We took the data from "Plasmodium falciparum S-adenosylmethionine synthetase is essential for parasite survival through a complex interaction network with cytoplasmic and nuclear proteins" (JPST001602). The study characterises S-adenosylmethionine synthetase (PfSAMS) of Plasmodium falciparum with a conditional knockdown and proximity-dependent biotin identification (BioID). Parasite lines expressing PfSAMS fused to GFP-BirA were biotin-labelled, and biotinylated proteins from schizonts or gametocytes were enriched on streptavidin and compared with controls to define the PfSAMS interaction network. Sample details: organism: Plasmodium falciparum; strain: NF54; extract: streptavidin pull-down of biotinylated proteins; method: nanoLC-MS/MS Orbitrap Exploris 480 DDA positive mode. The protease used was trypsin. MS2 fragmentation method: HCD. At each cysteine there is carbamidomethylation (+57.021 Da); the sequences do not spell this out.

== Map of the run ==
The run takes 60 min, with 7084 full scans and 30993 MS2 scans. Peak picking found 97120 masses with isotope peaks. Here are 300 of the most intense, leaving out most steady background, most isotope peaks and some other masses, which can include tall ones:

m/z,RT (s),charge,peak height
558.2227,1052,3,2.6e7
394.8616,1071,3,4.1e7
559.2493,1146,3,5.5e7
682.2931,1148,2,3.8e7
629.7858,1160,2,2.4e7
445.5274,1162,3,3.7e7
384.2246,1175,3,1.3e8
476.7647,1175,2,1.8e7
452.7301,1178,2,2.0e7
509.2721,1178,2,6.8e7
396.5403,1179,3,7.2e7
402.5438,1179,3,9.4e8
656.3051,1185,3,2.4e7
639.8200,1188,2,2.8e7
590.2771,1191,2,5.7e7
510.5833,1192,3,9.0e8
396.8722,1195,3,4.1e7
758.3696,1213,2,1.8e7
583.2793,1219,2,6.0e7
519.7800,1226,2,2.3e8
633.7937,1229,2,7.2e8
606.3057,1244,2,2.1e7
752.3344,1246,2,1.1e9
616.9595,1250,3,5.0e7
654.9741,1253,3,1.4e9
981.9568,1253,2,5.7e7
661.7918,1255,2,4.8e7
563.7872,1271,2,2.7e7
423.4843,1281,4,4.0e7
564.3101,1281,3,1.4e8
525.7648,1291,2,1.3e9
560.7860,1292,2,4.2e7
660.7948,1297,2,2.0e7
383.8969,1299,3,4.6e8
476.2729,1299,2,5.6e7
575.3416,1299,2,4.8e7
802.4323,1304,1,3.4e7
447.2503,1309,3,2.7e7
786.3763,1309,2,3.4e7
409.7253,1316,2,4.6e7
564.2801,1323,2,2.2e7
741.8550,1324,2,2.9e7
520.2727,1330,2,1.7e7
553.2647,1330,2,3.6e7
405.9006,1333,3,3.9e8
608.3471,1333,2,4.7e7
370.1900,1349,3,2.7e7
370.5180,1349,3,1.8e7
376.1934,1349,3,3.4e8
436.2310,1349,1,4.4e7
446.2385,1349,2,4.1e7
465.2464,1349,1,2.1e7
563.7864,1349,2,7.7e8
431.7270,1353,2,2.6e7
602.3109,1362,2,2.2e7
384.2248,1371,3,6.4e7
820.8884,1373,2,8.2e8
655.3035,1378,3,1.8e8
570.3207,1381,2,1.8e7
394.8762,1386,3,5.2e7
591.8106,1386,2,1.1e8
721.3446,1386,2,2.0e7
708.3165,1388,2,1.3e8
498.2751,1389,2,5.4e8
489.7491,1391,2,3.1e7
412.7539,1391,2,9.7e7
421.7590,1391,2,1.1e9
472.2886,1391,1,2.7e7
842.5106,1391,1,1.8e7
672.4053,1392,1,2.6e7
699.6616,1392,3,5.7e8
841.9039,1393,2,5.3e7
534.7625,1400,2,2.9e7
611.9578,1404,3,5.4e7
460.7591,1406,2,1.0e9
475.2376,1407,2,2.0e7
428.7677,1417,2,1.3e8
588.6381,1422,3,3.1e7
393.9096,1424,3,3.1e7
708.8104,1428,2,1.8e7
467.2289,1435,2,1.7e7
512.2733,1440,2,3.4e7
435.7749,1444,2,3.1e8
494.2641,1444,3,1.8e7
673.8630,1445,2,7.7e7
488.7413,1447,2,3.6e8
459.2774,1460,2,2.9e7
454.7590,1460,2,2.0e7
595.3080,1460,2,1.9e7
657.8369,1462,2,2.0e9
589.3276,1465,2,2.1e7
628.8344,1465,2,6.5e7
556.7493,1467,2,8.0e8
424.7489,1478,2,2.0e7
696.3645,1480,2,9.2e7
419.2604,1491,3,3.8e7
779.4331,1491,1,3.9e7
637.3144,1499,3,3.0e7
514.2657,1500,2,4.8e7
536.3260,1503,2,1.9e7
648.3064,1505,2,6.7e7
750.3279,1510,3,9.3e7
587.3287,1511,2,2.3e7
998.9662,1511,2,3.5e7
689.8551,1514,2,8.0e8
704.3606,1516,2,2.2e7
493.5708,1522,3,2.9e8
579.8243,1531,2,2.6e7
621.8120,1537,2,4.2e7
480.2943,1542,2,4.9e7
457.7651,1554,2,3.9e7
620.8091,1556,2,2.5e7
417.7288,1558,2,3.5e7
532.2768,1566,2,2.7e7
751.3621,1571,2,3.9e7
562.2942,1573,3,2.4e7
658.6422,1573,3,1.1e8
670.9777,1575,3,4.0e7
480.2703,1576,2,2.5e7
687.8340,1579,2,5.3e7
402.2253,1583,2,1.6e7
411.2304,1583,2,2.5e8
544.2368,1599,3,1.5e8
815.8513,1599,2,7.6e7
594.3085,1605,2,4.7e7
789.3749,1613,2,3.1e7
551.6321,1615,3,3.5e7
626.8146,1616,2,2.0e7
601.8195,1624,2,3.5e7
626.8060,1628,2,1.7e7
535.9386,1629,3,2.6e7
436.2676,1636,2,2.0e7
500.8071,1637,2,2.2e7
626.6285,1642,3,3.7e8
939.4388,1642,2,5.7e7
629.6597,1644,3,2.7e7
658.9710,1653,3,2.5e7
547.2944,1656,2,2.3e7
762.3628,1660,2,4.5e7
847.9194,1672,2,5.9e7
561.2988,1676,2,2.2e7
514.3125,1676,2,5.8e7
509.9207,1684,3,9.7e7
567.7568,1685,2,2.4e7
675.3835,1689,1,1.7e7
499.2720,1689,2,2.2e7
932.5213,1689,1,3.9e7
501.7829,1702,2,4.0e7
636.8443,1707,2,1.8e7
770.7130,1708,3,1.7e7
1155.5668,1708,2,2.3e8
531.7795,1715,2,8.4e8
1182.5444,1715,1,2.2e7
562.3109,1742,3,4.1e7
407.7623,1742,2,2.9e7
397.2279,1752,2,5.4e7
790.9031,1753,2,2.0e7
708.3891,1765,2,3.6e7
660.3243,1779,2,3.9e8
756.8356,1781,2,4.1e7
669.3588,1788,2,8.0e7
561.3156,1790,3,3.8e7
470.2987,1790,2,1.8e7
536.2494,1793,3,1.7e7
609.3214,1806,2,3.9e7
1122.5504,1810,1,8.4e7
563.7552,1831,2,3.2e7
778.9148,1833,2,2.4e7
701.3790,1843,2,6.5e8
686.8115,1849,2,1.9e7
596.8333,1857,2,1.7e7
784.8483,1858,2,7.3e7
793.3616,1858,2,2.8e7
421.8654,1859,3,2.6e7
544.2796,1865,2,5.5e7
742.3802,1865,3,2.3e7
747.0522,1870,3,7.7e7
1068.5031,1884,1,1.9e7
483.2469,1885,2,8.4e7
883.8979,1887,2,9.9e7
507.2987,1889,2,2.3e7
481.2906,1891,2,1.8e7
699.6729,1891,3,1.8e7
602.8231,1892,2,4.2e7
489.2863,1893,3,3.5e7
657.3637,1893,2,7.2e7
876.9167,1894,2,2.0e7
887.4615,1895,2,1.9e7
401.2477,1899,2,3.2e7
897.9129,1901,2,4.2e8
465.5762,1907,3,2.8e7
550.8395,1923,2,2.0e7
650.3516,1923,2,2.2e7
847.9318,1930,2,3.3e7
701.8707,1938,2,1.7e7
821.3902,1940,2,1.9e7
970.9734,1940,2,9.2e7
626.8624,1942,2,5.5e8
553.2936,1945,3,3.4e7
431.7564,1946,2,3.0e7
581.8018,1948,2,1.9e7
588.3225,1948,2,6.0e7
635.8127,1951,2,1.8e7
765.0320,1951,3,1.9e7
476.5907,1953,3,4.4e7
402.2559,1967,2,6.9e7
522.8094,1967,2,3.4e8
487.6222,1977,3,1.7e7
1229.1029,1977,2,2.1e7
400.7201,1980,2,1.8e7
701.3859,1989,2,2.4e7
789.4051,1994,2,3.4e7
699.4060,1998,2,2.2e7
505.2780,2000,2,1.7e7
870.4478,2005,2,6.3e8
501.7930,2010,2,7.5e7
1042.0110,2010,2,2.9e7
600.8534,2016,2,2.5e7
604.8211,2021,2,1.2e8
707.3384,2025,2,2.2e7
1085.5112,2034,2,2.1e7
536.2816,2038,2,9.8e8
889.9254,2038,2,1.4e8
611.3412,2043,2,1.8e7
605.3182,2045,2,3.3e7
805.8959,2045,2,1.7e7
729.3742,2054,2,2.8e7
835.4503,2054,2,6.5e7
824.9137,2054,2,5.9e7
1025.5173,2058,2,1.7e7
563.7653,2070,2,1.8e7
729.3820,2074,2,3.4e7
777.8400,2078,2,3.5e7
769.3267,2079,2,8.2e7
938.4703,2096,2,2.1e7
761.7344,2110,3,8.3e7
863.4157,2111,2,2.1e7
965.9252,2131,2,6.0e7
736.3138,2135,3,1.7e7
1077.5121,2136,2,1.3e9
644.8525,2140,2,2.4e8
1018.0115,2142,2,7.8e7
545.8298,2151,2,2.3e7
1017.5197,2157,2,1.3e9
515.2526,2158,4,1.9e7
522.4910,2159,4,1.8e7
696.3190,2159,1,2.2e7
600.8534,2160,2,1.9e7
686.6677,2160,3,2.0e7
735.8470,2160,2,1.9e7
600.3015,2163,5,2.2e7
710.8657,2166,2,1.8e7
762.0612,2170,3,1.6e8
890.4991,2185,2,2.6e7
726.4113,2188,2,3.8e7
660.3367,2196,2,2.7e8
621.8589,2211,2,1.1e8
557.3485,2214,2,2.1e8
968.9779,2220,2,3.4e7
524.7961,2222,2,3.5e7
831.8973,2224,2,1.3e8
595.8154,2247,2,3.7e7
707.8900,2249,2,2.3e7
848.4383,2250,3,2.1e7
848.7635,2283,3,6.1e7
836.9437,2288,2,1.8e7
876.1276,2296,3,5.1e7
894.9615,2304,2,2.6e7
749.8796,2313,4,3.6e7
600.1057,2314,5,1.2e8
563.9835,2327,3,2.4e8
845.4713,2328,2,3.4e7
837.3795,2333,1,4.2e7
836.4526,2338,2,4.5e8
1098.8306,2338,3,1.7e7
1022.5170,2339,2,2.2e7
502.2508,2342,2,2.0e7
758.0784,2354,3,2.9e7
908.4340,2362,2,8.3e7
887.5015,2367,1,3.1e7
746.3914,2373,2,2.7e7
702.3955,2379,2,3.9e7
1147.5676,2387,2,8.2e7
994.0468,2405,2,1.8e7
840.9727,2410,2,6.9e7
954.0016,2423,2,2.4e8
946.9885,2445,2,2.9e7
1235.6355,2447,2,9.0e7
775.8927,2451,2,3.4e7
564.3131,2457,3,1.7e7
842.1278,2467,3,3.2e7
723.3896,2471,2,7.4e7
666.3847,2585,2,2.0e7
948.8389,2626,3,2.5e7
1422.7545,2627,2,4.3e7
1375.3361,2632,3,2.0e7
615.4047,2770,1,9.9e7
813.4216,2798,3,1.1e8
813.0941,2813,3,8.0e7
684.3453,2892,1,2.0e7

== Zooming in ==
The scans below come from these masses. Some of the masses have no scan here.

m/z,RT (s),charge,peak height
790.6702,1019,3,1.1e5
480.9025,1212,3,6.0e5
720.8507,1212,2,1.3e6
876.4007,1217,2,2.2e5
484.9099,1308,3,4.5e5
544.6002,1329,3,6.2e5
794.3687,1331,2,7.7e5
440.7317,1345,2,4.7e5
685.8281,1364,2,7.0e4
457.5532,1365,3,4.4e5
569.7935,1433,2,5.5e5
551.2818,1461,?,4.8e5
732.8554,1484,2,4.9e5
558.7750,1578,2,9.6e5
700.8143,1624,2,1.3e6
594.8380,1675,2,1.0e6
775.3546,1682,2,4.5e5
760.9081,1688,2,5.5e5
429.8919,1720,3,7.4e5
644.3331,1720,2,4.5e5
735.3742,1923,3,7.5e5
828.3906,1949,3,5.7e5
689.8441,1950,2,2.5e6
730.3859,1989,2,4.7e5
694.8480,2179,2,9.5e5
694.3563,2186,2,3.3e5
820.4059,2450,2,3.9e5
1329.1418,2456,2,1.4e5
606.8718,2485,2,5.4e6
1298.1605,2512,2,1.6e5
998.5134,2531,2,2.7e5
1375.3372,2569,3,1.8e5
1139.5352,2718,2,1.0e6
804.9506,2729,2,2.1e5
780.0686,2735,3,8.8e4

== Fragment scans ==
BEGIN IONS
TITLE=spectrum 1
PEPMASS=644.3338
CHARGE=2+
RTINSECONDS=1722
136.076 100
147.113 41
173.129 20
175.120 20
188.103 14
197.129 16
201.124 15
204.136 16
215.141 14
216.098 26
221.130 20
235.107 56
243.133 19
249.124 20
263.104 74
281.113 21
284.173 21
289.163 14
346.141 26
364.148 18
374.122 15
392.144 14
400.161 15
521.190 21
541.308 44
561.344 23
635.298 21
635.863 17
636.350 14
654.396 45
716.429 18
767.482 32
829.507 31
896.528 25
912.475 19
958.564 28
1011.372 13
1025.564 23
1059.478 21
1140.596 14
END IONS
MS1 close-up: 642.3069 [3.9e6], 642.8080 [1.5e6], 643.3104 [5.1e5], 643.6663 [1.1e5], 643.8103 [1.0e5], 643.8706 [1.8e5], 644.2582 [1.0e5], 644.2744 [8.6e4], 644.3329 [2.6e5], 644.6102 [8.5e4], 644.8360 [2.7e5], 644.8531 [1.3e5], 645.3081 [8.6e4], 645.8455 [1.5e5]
Labelled peaks:
y(1): 147.113
y(2): 284.173
y(5): 541.308
y(6): 654.396
y(7): 767.482
y(8): 896.528
y(9): 1025.564
y(10): 1140.596
b(2): 263.104
b(3): 392.144
b(4): 521.190
a(2): 235.107
a(3): 364.148
internal SL-CO: 173.129
internal SL: 201.124
internal EL-CO: 215.141
internal EL: 243.133
internal DEE: 374.122
Proposed sequence: FDEELLGSLHK
Probability correct: 99%

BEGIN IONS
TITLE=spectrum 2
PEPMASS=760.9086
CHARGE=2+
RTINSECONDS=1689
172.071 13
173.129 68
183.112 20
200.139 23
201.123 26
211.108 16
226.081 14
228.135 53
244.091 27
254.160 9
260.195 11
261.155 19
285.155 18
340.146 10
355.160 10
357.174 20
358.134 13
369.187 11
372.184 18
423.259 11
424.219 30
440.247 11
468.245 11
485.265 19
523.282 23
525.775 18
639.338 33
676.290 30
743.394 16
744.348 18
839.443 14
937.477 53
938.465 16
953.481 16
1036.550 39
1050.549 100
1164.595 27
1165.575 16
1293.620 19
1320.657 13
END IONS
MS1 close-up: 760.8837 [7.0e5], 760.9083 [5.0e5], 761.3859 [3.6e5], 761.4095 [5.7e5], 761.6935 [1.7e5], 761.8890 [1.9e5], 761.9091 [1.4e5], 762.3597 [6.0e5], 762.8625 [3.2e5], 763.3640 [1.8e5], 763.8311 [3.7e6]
Labelled peaks:
y(2): 261.155
y(3): 424.219
y(4): 523.282
y(8): 937.477
y(9): 1036.550
b(2): 201.123
b(4): 372.184
b(5): 485.265
b(2)-H2O: 183.112
b(4)-NH3: 355.160
b(5)-NH3: 468.245
a(2): 173.129
internal LGN: 285.155
Proposed sequence: SLGNLVNNSVVYNK
Probability correct: 99%

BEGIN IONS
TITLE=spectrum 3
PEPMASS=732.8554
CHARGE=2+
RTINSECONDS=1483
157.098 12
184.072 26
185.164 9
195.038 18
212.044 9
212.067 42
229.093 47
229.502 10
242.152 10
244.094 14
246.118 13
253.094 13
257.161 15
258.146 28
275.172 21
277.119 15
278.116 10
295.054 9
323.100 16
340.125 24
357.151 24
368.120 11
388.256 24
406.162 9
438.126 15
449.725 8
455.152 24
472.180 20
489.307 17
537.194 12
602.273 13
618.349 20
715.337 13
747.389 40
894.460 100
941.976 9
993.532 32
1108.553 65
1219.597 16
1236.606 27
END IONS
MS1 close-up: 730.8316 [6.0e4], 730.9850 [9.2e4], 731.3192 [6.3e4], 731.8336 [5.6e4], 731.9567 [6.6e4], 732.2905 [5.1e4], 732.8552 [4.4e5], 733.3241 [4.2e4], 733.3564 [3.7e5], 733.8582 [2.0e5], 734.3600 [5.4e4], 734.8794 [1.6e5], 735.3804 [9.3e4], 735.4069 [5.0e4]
Labelled peaks:
y(2): 275.172
y(3): 388.256
y(4): 489.307
y(5): 618.349
y(6): 747.389
y(7): 894.460
y(8): 993.532
y(9): 1108.553
y(10): 1236.606
b(2): 229.093
b(3): 357.151
b(4): 472.180
y(2)-H2O: 257.161
y(2)-NH3: 258.146
y(10)-NH3: 1219.597
b(2)-NH3: 212.067
b(3)-NH3: 340.125
b(4)-NH3: 455.152
internal IQ: 242.152
internal QD: 244.094
internal FE: 277.119
internal FEE: 406.162
Proposed sequence: NNQDVFEETIQK
Probability correct: 99%

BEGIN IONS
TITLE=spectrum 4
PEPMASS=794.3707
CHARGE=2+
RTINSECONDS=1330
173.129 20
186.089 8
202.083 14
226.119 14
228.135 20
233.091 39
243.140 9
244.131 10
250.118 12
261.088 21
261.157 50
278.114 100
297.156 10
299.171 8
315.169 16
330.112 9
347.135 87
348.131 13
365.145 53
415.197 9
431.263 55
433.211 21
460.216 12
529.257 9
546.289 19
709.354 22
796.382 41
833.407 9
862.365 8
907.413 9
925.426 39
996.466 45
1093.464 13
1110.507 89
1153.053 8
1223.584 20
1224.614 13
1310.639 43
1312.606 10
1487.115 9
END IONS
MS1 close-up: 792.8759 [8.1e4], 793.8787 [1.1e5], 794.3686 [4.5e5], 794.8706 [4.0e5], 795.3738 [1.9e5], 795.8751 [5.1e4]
Labelled peaks:
y(2): 261.157
y(4): 431.263
y(5): 546.289
y(6): 709.354
y(7): 796.382
y(8): 925.426
y(9): 996.466
y(10): 1110.507
y(11): 1223.584
y(12): 1310.639
b(2): 278.114
b(3): 365.145
y(2)-NH3: 244.131
y(5)-NH3: 529.257
y(8)-H2O: 907.413
b(2)-NH3: 261.088
b(3)-H2O: 347.135
b(4)-H2O: 460.216
b(8)-NH3: 862.365
a(2): 250.118
internal NA: 186.089
internal NS: 202.083
internal IN: 228.135
internal NSI-H2O: 297.156
internal INA: 299.171
internal NSI: 315.169
Proposed sequence: YNSINAESYDGINK
Probability correct: 99%

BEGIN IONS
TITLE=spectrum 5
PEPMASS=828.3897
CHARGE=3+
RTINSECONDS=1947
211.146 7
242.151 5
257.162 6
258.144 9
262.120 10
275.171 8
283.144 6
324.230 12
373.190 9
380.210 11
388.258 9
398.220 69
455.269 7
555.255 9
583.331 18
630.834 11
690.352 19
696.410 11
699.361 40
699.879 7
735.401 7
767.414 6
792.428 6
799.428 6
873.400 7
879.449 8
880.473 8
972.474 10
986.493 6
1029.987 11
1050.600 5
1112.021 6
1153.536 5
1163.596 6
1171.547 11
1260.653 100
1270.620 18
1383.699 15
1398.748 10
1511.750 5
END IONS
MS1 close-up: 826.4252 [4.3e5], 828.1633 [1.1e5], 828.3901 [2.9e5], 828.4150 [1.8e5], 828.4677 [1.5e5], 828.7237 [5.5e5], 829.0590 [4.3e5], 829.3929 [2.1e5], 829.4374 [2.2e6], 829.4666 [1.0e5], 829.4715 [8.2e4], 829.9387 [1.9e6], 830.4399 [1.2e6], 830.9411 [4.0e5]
Labelled peaks:
y(5): 555.255
y(7): 767.414
y(10): 1050.600
y(13): 1398.748
y(13) 2+: 699.879
y(14) 2+: 735.401
y(16) 2+: 799.428
y(17) 2+: 879.449
y(19) 2+: 972.474
y(20) 2+: 1029.987
b(3): 262.120
Proposed sequence: GGFYDGECGAAPNHAVILVGYGMK
Probability correct: 90%

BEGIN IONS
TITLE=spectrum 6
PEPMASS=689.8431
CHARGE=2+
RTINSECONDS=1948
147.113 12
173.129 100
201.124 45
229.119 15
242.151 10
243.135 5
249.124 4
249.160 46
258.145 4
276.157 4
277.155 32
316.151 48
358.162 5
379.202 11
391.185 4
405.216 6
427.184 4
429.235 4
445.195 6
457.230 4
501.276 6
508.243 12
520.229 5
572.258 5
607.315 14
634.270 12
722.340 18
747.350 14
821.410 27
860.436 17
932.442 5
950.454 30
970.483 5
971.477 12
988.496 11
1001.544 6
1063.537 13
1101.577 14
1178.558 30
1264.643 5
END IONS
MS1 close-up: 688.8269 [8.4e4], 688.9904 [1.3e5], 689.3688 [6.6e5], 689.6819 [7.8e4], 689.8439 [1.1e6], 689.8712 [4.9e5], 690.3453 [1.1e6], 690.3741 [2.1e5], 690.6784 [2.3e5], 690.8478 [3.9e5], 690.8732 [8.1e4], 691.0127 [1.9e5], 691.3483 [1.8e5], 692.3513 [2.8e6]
Labelled peaks:
y(1): 147.113
y(3): 379.202
y(4): 508.243
y(5): 607.315
y(6): 722.340
y(7): 821.410
y(8): 950.454
y(9): 1063.537
y(10): 1178.558
b(2): 201.124
b(3): 316.151
b(4): 429.235
y(8)-H2O: 932.442
a(2): 173.129
internal LD: 229.119
internal LE: 243.135
internal DLE: 358.162
internal DVET: 445.195
internal DLEV: 457.230
Proposed sequence: SLDLEVDVETMK
Probability correct: 99%
Probably co-isolated: IYIQLLNEDEK/2 at m/z 689.37, with y(2) 276.157, b(2) 277.155, y(3) 391.185, y(4) 520.229, y(5) 634.270, y(6) 747.350, y(7) 860.436, y(8) 988.496, y(9) 1101.577, y(10) 1264.643

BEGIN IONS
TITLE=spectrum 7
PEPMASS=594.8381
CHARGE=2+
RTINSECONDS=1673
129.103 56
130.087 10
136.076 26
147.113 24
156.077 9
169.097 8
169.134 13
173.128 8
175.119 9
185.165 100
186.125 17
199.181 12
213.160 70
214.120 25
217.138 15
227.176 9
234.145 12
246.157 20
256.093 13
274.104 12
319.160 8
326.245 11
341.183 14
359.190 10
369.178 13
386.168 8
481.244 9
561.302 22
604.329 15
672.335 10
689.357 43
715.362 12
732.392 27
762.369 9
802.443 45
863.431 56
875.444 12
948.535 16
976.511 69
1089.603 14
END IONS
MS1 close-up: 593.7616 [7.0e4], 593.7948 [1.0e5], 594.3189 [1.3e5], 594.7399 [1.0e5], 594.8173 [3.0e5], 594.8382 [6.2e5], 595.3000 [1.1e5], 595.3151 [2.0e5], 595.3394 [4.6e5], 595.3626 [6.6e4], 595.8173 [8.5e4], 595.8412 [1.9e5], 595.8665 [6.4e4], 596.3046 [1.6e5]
Labelled peaks:
y(1): 147.113
y(2): 234.145
y(5): 604.329
y(6): 732.392
y(7): 863.431
y(8): 976.511
y(9): 1089.603
b(2): 213.160
b(3): 326.245
y(1)-H2O: 129.103
y(1)-NH3: 130.087
y(6)-NH3: 715.362
a(2): 185.165
internal LL-CO: 199.181
internal LL: 227.176
internal QEQ: 386.168
Proposed sequence: VLLMQEQLSK
Probability correct: 99%

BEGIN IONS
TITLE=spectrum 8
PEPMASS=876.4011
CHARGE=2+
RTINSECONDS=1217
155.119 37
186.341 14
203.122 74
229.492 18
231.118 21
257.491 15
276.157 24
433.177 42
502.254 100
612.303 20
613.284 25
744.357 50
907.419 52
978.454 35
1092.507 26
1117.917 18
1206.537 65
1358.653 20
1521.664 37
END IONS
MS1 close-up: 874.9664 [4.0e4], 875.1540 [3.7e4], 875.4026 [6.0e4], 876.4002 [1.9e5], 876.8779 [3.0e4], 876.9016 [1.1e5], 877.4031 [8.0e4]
Labelled peaks:
y(2): 276.157
y(4): 502.254
y(6): 744.357
y(7): 907.419
y(8): 978.454
y(9): 1092.507
y(10): 1206.537
y(13): 1521.664
b(2): 231.118
b(4): 433.177
y(5)-H2O: 612.303
y(5)-NH3: 613.284
a(2): 203.122
Proposed sequence: VMSDINNAYNQPEEK
Probability correct: 99%

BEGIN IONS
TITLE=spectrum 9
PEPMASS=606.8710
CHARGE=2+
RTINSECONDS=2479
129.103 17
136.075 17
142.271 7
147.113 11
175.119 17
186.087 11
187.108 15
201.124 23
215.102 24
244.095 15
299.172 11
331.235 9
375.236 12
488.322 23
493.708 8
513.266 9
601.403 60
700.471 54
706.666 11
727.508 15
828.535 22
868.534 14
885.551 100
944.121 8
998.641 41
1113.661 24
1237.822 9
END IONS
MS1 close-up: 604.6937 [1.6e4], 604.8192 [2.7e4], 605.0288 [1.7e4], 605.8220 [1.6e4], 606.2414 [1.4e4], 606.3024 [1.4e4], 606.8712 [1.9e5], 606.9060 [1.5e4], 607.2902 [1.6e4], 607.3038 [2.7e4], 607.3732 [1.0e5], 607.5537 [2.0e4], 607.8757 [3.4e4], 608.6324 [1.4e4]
Labelled peaks:
y(1): 175.119
y(3): 375.236
y(4): 488.322
y(5): 601.403
y(6): 700.471
y(7): 828.535
y(8): 885.551
y(9): 998.641
y(10): 1113.661
b(2): 215.102
b(5): 513.266
y(8)-NH3: 868.534
a(2): 187.108
internal GQ: 186.087
internal LS: 201.124
internal IGQ: 299.172
Proposed sequence: VDIGQVLLSIR
Probability correct: 99%

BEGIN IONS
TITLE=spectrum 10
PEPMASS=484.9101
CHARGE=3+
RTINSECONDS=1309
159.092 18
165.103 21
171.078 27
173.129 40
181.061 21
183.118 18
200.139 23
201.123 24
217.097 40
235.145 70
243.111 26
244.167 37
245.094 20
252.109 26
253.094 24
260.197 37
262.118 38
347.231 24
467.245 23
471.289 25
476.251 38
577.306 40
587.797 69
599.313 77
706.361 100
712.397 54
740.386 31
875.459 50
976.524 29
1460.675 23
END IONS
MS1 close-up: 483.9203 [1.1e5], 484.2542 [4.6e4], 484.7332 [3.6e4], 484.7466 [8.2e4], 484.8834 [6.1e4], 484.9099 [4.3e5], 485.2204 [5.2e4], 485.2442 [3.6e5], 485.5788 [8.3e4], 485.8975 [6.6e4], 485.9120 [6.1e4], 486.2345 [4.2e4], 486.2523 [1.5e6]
Labelled peaks:
y(2): 260.197
y(3): 347.231
y(5): 599.313
y(6): 712.397
y(7): 875.459
b(2): 262.118
b(2)-NH3: 245.094
Proposed sequence: FNQSTYIDHSLK
Probability correct: 99%

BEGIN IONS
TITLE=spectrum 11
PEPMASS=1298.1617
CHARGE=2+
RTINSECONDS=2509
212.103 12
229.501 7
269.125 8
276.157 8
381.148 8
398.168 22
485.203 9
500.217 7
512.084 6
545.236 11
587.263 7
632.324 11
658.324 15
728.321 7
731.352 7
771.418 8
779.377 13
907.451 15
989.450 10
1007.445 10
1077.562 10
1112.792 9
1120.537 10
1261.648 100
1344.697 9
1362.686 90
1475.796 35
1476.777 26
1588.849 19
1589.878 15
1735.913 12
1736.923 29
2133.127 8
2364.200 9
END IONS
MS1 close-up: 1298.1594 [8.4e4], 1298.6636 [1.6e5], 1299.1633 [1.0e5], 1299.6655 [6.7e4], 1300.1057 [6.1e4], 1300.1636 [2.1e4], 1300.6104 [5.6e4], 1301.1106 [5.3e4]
Labelled peaks:
y(2): 276.157
y(5): 632.324
y(7): 907.451
y(9): 1077.562
y(11): 1261.648
y(12): 1362.686
y(13): 1475.796
y(14): 1588.849
y(15): 1735.913
y(19): 2133.127
b(9): 1007.445
b(10): 1120.537
y(12)-H2O: 1344.697
b(9)-H2O: 989.450
internal PN: 212.103
internal PNG: 269.125
internal PNGE: 398.168
internal PNGEF: 545.236
internal PNGEFL: 658.324
Proposed sequence: IDFSPNGEFLITPSGIQFEQVEK
Probability correct: 90%

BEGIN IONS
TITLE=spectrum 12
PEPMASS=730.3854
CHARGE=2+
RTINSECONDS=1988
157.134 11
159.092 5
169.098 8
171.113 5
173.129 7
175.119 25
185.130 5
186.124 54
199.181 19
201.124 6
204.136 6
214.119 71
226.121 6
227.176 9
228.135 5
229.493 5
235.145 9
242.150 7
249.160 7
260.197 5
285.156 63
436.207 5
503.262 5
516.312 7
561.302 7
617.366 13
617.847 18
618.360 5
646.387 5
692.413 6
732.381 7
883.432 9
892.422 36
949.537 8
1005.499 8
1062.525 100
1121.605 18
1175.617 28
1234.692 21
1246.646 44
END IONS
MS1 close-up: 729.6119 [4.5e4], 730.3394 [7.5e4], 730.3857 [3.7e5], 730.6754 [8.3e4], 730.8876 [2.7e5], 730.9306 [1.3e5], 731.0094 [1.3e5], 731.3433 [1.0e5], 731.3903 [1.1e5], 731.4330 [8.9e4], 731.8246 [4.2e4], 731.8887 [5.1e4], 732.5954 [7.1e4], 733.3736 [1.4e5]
Labelled peaks:
y(1): 175.119
y(4): 516.312
y(5): 617.366
y(6): 732.381
y(7): 892.422
y(8): 1005.499
y(8) 2+: 503.262
y(9): 1062.525
y(10): 1175.617
y(11): 1246.646
b(2): 214.119
b(3): 285.156
a(2): 186.124
internal AI-CO: 157.134
internal VA: 171.113
internal AI: 185.130
internal LI-CO: 199.181
internal LI: 227.176
internal AIG: 242.150
Proposed sequence: NVAIGICDTLIDR
Probability correct: 99%

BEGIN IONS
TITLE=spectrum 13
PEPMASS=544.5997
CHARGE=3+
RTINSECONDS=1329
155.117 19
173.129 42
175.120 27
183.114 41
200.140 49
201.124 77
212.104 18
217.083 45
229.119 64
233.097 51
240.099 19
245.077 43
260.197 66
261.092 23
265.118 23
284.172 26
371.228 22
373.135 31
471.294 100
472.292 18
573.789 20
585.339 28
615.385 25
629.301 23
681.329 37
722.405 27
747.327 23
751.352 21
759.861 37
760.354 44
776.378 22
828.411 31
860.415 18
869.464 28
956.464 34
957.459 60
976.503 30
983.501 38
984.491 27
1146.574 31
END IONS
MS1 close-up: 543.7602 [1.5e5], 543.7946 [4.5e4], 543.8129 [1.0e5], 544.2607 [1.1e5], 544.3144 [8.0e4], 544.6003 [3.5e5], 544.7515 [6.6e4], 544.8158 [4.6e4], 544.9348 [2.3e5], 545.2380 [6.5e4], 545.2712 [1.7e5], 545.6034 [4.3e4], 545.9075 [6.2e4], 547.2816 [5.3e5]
Labelled peaks:
y(2): 260.197
y(4): 471.294
y(5): 585.339
y(6): 722.405
y(7): 869.464
y(8): 983.501
y(9): 1146.574
y(9) 2+: 573.789
y(12) 2+: 759.861
b(2): 229.119
y(10)-NH3 2+: 629.301
y(12)-NH3 2+: 751.352
a(2): 201.124
internal DEQ: 373.135
Proposed sequence: IDEQYNFHNPNIK
Probability correct: 99%

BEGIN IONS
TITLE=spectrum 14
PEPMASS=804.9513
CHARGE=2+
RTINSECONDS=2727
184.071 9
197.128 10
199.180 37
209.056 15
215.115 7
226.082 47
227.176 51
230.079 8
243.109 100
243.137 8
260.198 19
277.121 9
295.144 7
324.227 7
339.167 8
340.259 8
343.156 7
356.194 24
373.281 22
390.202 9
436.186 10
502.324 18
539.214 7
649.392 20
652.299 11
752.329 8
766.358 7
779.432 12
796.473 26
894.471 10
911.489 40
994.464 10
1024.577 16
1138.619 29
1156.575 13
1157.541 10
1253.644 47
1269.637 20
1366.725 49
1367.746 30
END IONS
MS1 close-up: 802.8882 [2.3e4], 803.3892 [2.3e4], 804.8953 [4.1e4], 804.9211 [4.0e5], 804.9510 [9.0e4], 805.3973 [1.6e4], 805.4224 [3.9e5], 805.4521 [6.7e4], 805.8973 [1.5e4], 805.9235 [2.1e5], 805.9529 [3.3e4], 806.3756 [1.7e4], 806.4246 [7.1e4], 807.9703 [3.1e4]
Labelled peaks:
y(7): 779.432
y(8): 894.471
y(10): 1156.575
y(11): 1269.637
b(2): 227.176
b(3): 340.259
a(2): 199.180
Proposed sequence: LLLIDFDGTLFVDK
Probability correct: 90%
Probably co-isolated: NQLDNLDFFELLK/2 at m/z 804.92, with b(2) 243.109, y(2) 260.198, b(3) 356.194, y(3) 373.281, y(4) 502.324, y(5) 649.392, y(7) 911.489, y(8) 1024.577, y(9) 1138.619, y(10) 1253.644, y(11) 1366.725

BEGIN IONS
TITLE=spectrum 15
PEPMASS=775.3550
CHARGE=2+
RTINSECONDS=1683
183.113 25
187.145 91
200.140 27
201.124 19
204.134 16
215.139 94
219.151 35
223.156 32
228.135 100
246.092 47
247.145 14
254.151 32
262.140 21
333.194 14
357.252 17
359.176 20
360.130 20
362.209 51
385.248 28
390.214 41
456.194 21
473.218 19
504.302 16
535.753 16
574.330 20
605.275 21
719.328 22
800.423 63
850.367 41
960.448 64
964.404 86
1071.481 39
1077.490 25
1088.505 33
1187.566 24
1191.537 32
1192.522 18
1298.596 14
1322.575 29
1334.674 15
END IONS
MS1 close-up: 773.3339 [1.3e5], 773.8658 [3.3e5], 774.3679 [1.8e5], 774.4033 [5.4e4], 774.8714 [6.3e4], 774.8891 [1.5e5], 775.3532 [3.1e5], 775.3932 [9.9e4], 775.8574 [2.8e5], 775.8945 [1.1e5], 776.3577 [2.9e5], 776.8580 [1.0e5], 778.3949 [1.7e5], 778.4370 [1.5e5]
Labelled peaks:
y(2): 262.140
y(5): 605.275
y(6): 719.328
y(7): 850.367
y(8): 964.404
y(9): 1077.490
y(10): 1191.537
y(11): 1322.575
b(2): 228.135
b(3): 359.176
b(4): 473.218
b(4)-NH3: 456.194
a(2): 200.140
Proposed sequence: INMNINMNDDIDK
Probability correct: 99%

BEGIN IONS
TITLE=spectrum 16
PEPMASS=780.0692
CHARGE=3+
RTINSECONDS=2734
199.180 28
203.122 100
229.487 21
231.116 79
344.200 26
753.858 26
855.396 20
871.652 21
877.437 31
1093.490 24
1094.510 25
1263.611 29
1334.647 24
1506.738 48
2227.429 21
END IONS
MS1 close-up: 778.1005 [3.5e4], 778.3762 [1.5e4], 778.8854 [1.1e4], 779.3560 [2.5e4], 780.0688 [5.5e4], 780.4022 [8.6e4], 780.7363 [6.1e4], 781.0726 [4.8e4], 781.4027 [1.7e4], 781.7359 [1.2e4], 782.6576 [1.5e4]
Labelled peaks:
y(7): 855.396
y(9): 1093.490
y(11): 1263.611
y(12): 1334.647
y(14): 1506.738
y(14) 2+: 753.858
b(2): 231.116
b(3): 344.200
a(2): 203.122
Proposed sequence: MVLLEFVTAAGITHGMDELYK
Probability correct: 90%

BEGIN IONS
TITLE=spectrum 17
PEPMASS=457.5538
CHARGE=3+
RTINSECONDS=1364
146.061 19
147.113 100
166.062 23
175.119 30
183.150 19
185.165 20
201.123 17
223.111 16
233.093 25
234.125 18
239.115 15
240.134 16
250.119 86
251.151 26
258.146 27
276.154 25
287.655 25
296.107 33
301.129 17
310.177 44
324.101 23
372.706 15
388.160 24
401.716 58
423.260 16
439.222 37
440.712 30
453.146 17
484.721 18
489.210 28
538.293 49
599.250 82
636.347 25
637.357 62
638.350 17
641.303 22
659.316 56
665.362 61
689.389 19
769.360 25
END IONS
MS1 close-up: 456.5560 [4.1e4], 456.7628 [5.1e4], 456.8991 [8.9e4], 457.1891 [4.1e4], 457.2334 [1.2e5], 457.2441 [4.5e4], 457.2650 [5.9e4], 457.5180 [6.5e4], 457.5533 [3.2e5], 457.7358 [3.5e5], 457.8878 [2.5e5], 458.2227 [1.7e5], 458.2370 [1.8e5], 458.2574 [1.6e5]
Labelled peaks:
y(1): 147.113
y(2): 276.154
y(3): 439.222
y(4): 599.250
y(6): 769.360
b(3): 388.160
b(4): 489.210
b(6): 659.316
y(2)-H2O: 258.146
b(2)-H2O: 233.093
b(6)-H2O: 641.303
a(2): 223.111
internal CYE: 453.146
Proposed sequence: SYHTLGLCYEK
Probability correct: 99%

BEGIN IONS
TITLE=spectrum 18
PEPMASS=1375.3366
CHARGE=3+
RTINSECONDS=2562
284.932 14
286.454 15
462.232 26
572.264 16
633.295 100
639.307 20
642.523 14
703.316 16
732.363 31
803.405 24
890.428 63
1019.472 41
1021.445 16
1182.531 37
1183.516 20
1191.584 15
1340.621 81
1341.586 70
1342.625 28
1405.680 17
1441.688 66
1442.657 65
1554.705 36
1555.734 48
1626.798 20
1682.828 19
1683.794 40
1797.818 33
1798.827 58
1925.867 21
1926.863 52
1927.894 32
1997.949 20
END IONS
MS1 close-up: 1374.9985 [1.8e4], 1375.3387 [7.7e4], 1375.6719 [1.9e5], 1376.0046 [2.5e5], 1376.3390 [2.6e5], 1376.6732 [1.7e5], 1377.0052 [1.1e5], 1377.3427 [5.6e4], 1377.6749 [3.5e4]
Labelled peaks: nothing assigned
Proposed sequence: none found

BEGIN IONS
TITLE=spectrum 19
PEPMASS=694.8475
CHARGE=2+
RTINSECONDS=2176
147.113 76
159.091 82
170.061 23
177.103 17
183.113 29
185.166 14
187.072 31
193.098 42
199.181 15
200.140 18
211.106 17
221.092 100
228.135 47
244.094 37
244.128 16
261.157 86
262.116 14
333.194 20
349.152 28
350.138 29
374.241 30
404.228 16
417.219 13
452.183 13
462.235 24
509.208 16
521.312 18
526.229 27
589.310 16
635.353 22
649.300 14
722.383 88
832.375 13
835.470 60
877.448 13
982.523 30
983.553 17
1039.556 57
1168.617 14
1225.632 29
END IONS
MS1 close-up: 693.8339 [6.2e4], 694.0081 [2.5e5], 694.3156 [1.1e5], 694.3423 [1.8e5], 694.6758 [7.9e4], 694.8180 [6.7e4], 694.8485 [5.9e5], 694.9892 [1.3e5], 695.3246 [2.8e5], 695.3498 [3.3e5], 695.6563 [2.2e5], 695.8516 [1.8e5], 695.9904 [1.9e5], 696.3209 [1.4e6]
Labelled peaks:
y(1): 147.113
y(2): 261.157
y(3): 374.241
y(4): 521.312
y(5): 635.353
y(6): 722.383
y(7): 835.470
y(8): 982.523
y(9): 1039.556
y(10): 1168.617
y(11): 1225.632
b(2): 221.092
b(3): 350.138
y(2)-NH3: 244.128
b(6)-H2O: 649.300
a(2): 193.098
internal GE: 187.072
internal IN-CO: 200.140
internal IN: 228.135
internal GEG: 244.094
internal SNF: 349.152
internal FLSN: 462.235
Proposed sequence: YGEGFLSNFINK
Probability correct: 99%

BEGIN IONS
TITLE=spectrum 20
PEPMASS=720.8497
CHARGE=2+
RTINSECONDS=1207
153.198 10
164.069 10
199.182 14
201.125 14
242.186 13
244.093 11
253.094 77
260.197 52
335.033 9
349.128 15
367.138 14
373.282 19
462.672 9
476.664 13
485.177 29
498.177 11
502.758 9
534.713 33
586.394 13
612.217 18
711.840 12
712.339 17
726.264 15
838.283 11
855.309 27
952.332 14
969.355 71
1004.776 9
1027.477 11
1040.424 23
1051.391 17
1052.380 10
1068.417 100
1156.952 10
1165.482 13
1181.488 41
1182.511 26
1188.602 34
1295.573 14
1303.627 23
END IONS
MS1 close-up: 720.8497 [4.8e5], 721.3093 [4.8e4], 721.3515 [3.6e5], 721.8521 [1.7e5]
Labelled peaks:
y(2): 260.197
y(3): 373.282
y(5): 586.394
y(10): 1188.602
y(11): 1303.627
b(2): 253.094
b(3): 367.138
b(4): 498.177
b(5): 612.217
b(6): 726.264
b(7): 855.309
b(8): 969.355
b(8) 2+: 485.177
b(9): 1068.417
b(9) 2+: 534.713
b(10): 1181.488
y(2)-H2O: 242.186
b(3)-H2O: 349.128
b(7)-NH3: 838.283
b(8)-NH3: 952.332
b(8)-NH3 2+: 476.664
b(9)-NH3: 1051.391
a(9): 1040.424
precursor-H2O 2+: 711.840
precursor-NH3 2+: 712.339
internal NE: 244.093
Proposed sequence: HDNMNNENVIIK
Probability correct: 99%

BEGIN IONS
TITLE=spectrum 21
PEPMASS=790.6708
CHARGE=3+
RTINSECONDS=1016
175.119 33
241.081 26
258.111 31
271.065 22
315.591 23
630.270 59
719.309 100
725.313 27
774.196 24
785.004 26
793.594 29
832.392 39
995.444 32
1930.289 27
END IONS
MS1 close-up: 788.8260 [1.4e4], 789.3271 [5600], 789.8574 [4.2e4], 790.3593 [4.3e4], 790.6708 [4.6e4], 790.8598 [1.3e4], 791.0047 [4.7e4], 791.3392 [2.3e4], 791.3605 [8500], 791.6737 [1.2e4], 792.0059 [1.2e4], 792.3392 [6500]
Labelled peaks:
y(1): 175.119
y(6): 719.309
y(7): 832.392
y(8): 995.444
b(2): 258.111
b(2)-NH3: 241.081
precursor-NH3 3+: 785.004
Proposed sequence: QEMENNEKEENYINSNNDR
Probability correct: 90%

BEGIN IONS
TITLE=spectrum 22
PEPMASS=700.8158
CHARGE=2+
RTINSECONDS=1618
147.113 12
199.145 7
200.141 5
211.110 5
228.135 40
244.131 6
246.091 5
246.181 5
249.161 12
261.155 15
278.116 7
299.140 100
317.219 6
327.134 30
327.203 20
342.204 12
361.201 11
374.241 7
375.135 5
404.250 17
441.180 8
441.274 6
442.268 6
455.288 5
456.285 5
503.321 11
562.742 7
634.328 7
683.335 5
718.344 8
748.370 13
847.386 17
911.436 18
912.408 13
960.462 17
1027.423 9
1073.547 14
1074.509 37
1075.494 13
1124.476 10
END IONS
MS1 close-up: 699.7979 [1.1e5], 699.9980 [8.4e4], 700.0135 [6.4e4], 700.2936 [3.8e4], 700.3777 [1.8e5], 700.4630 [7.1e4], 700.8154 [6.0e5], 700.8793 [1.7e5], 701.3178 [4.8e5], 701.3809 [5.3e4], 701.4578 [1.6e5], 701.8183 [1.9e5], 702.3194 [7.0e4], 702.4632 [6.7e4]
Labelled peaks:
y(1): 147.113
y(2): 261.155
y(3): 374.241
y(5): 634.328
y(6): 748.370
y(7): 911.436
y(8): 1074.509
b(2): 327.134
y(2)-NH3: 244.131
a(2): 299.140
internal LN-CO: 200.141
internal LN: 228.135
internal NM: 246.091
internal YN: 278.116
internal NME: 375.135
internal YYN: 441.180
Proposed sequence: YYYYNMELNK
Probability correct: 99%

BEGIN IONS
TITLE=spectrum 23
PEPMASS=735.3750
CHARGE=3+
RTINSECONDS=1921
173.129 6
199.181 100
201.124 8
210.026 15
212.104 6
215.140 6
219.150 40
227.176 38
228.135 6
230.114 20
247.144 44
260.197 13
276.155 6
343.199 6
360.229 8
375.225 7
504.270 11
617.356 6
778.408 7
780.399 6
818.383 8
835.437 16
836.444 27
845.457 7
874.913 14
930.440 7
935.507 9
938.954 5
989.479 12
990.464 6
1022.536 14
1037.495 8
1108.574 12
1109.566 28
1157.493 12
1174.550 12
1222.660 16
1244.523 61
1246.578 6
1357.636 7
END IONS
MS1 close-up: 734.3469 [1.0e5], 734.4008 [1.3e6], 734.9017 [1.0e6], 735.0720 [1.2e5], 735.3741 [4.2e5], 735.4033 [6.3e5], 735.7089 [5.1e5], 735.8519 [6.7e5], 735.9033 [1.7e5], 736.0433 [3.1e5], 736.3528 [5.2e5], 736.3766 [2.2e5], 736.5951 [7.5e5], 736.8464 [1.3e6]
Labelled peaks:
y(2): 260.197
y(6): 780.399
y(8): 1037.495
y(9): 1174.550
y(13) 2+: 818.383
y(14) 2+: 874.913
y(15) 2+: 938.954
y(16) 2+: 989.479
b(2): 227.176
y(15)-NH3 2+: 930.440
a(2): 199.181
internal LTQ: 343.199
Proposed sequence: LLTQLENFAHEQNYNELK
Probability correct: 90%

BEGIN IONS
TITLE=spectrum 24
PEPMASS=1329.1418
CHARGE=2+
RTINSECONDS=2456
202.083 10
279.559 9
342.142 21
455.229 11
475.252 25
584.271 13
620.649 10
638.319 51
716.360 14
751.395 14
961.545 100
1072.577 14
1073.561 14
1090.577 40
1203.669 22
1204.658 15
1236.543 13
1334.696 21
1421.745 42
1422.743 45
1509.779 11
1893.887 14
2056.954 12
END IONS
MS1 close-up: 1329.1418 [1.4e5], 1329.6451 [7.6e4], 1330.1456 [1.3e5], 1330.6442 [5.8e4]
Labelled peaks:
y(4): 475.252
y(5): 638.319
y(6): 751.395
y(8): 961.545
y(9): 1090.577
y(10): 1203.669
y(11): 1334.696
y(12): 1421.745
b(2): 202.083
b(11): 1236.543
y(9)-H2O: 1072.577
y(9)-NH3: 1073.561
b(4)-H2O: 342.142
b(5)-H2O: 455.229
b(6)-H2O: 584.271
internal PLIYND: 716.360
y(12) M+1: 1422.743
Proposed sequence: NSGTIEYDENLSMIEPLIYNDVK
Probability correct: 90%

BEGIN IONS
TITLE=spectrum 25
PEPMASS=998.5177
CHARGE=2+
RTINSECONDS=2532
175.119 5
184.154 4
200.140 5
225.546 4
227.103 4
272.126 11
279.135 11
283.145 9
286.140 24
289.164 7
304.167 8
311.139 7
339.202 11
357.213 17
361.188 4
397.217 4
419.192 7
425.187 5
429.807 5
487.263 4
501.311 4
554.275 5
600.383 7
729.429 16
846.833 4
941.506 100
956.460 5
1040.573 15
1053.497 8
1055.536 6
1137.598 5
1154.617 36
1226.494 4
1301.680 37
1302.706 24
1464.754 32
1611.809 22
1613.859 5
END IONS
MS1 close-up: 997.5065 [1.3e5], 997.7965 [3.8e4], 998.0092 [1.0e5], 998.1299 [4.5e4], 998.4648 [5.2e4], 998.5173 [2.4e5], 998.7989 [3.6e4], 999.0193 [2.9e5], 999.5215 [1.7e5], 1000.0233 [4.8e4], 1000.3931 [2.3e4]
Labelled peaks:
y(1): 175.119
y(2): 289.164
y(4): 501.311
y(5): 600.383
y(6): 729.429
y(8): 941.506
y(9): 1040.573
y(10): 1154.617
y(11): 1301.680
y(12): 1464.754
y(13): 1611.809
b(3): 286.140
b(8): 956.460
b(9): 1055.536
y(10)-NH3: 1137.598
internal DGV: 272.126
internal FY-CO: 283.145
internal GVF: 304.167
internal FY: 311.139
internal FNV: 361.188
internal DGVF: 419.192
Proposed sequence: LDGVFYFNVPDEVLVNR
Probability correct: 99%

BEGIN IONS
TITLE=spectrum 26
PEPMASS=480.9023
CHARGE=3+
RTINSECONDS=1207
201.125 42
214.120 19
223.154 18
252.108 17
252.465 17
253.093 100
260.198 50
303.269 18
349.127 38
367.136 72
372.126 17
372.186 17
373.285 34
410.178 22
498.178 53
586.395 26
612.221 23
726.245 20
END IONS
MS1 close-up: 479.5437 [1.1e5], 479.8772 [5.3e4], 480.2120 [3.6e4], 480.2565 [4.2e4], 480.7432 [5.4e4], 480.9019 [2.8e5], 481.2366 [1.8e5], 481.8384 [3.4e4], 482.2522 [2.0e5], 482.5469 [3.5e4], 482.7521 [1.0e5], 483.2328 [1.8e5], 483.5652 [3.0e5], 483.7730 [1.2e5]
Same neutral mass as scan 20, in a different charge state and at about the same time. Recurring here: scan 20's b(2), b(3), b(4), b(5), y(2), y(3) and y(5).
Labelled peaks:
y(2): 260.198
y(3): 373.285
y(5): 586.395
b(2): 253.093
b(3): 367.136
b(4): 498.178
b(5): 612.221
b(3)-H2O: 349.127
internal NV: 214.120
Proposed sequence: HDNMNNENVIIK
Probability correct: 99%

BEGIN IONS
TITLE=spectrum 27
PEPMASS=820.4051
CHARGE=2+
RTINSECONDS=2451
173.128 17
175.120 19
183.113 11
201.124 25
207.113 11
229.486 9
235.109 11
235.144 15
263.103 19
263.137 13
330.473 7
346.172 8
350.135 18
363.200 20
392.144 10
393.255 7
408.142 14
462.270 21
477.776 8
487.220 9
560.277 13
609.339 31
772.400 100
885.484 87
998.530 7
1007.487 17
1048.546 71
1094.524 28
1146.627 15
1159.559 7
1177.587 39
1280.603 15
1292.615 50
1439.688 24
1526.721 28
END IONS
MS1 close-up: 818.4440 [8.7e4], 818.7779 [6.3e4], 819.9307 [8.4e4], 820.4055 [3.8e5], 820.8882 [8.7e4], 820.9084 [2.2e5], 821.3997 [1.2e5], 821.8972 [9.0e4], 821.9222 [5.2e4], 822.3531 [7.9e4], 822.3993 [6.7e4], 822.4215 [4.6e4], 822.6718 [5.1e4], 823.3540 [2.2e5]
Labelled peaks:
y(1): 175.120
y(3): 363.200
y(4): 462.270
y(5): 609.339
y(6): 772.400
y(7): 885.484
y(8): 1048.546
y(9): 1177.587
y(10): 1292.615
y(11): 1439.688
y(12): 1526.721
b(2): 201.124
y(3)-NH3: 346.172
b(2)-H2O: 183.113
a(2): 173.128
internal SF-CO: 207.113
internal SF: 235.109
internal FD: 263.103
internal SFD: 350.135
internal FDE: 392.144
internal DEY: 408.142
Proposed sequence: LSFDEYIYFVSTR
Probability correct: 99%

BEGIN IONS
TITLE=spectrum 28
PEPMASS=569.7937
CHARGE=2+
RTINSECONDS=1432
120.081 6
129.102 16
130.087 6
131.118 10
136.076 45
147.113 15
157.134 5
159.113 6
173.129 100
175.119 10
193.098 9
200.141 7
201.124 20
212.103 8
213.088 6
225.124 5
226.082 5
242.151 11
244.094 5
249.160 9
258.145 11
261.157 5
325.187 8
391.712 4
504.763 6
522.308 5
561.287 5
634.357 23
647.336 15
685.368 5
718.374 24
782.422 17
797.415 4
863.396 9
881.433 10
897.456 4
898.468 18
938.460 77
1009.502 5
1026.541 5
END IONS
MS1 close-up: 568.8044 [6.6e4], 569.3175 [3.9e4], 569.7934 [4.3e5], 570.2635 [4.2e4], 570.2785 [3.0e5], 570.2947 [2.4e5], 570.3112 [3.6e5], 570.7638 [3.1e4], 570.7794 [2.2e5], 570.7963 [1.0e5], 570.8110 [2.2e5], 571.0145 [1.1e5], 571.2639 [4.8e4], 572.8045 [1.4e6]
Labelled peaks:
y(1): 175.119
y(5): 647.336
y(6): 718.374
y(7): 881.433
y(8): 938.460
b(2): 201.124
b(3): 258.145
a(2): 173.129
Y immonium: 136.076
Proposed sequence: SIGYATELER
Probability correct: 99%

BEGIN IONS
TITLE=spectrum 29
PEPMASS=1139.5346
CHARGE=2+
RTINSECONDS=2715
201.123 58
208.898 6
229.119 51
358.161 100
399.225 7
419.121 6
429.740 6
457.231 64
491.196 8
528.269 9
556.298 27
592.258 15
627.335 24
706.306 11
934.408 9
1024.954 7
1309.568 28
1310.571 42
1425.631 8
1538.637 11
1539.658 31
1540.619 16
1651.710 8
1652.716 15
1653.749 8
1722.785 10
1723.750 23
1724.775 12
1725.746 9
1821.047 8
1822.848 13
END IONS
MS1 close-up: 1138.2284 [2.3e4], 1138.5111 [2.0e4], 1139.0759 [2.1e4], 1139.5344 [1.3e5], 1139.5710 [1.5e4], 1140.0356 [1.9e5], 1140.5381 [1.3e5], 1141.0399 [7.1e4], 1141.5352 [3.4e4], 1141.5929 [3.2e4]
Labelled peaks:
y(4): 592.258
y(5): 706.306
y(7): 934.408
y(10): 1309.568
y(12): 1538.637
y(13): 1651.710
y(14): 1722.785
b(2): 229.119
b(3): 358.161
b(4): 457.231
b(5): 556.298
b(6): 627.335
a(2): 201.123
internal EVVA: 399.225
internal DPFM: 491.196
y(10) M+1: 1310.571
y(13) M+1: 1652.716
Proposed sequence: DIEVVAINDPFMDLNHLCY
Probability correct: 99%

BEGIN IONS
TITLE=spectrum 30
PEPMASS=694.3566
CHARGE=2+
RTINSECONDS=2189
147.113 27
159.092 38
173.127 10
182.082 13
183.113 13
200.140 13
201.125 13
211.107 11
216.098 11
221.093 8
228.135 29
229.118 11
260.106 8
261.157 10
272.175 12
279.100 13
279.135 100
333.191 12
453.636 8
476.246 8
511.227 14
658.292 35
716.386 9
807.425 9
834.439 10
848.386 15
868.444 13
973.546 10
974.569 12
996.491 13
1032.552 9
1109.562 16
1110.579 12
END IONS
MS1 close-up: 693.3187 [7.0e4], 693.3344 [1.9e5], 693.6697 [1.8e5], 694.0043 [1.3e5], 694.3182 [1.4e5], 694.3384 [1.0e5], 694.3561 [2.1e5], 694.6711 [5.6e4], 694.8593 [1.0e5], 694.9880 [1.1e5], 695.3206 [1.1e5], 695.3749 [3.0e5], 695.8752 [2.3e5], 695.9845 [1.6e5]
Labelled peaks:
y(1): 182.082
y(2): 279.135
b(2): 216.098
b(5): 511.227
b(6): 658.292
b(8): 868.444
b(9): 996.491
b(10): 1109.562
Proposed sequence: SQSAHFPLQLPY
Probability correct: 99%

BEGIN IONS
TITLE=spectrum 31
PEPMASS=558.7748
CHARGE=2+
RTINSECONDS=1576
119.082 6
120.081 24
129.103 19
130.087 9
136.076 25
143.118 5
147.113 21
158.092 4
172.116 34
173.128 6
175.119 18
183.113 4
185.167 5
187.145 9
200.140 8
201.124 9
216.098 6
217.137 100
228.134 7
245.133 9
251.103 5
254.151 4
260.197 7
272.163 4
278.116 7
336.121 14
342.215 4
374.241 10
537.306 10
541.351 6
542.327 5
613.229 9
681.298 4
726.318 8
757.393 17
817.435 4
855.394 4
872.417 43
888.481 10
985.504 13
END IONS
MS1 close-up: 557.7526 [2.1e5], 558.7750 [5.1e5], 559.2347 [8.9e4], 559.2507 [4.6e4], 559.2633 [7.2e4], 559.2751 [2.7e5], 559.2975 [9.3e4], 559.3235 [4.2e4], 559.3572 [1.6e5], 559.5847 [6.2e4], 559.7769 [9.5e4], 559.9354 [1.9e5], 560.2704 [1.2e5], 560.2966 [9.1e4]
Labelled peaks:
y(1): 147.113
y(2): 260.197
y(3): 374.241
y(4): 537.306
y(6): 757.393
y(7): 872.417
y(8): 985.504
b(2): 245.133
y(1)-H2O: 129.103
y(1)-NH3: 130.087
y(7)-NH3: 855.394
a(2): 217.137
internal NI-CO: 200.140
internal NI: 228.134
internal YN: 278.116
internal DGY: 336.121
Y immonium: 136.076
Proposed sequence: MLDGYYNIK
Probability correct: 99%

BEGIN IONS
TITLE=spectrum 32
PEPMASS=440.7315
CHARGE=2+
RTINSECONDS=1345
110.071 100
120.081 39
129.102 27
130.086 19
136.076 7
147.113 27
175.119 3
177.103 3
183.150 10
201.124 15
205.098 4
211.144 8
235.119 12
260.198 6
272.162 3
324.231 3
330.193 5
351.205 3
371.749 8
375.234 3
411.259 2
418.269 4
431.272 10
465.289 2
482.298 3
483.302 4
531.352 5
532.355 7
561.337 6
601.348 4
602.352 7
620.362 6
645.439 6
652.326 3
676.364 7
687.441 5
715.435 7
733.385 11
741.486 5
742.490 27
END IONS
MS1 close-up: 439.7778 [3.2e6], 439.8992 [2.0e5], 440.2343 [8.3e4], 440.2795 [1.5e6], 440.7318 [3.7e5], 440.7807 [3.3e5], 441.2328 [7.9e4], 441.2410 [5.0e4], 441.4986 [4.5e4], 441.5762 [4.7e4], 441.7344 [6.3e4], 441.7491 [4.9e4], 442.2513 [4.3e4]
Labelled peaks:
y(1): 175.119
y(3): 375.234
y(5): 561.337
y(6): 676.364
y(7): 733.385
b(2): 205.098
a(2): 177.103
F immonium: 120.081
Proposed sequence: FGDSVSLR
Probability correct: 80%
Runners-up: another sequence or form (prob. 20%)

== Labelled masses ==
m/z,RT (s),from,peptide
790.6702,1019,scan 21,QEMENNEKEENYINSNNDR
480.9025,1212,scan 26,HDNMNNENVIIK
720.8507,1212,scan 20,HDNMNNENVIIK
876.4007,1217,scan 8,VMSDINNAYNQPEEK
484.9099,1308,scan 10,FNQSTYIDHSLK
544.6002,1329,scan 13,IDEQYNFHNPNIK
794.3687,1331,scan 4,YNSINAESYDGINK
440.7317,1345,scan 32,FGDSVSLR (uncertain)
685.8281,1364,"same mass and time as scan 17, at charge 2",SYHTLGLCYEK
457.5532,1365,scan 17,SYHTLGLCYEK
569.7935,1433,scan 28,SIGYATELER
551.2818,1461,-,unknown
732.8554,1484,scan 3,NNQDVFEETIQK
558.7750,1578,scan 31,MLDGYYNIK
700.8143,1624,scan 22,YYYYNMELNK
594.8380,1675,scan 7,VLLMQEQLSK
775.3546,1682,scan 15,INMNINMNDDIDK
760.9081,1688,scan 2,SLGNLVNNSVVYNK
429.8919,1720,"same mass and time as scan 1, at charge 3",FDEELLGSLHK
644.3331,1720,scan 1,FDEELLGSLHK
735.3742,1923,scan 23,LLTQLENFAHEQNYNELK
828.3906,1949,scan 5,GGFYDGECGAAPNHAVILVGYGMK
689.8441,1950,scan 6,SLDLEVDVETMK
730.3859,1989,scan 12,NVAIGICDTLIDR
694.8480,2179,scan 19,YGEGFLSNFINK
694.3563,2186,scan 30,SQSAHFPLQLPY
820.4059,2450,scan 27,LSFDEYIYFVSTR
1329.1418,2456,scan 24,NSGTIEYDENLSMIEPLIYNDVK
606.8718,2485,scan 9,VDIGQVLLSIR
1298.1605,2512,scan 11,IDFSPNGEFLITPSGIQFEQVEK
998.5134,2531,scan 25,LDGVFYFNVPDEVLVNR
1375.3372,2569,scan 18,unknown
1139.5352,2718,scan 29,DIEVVAINDPFMDLNHLCY
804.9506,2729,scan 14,LLLIDFDGTLFVDK
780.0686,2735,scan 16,MVLLEFVTAAGITHGMDELYK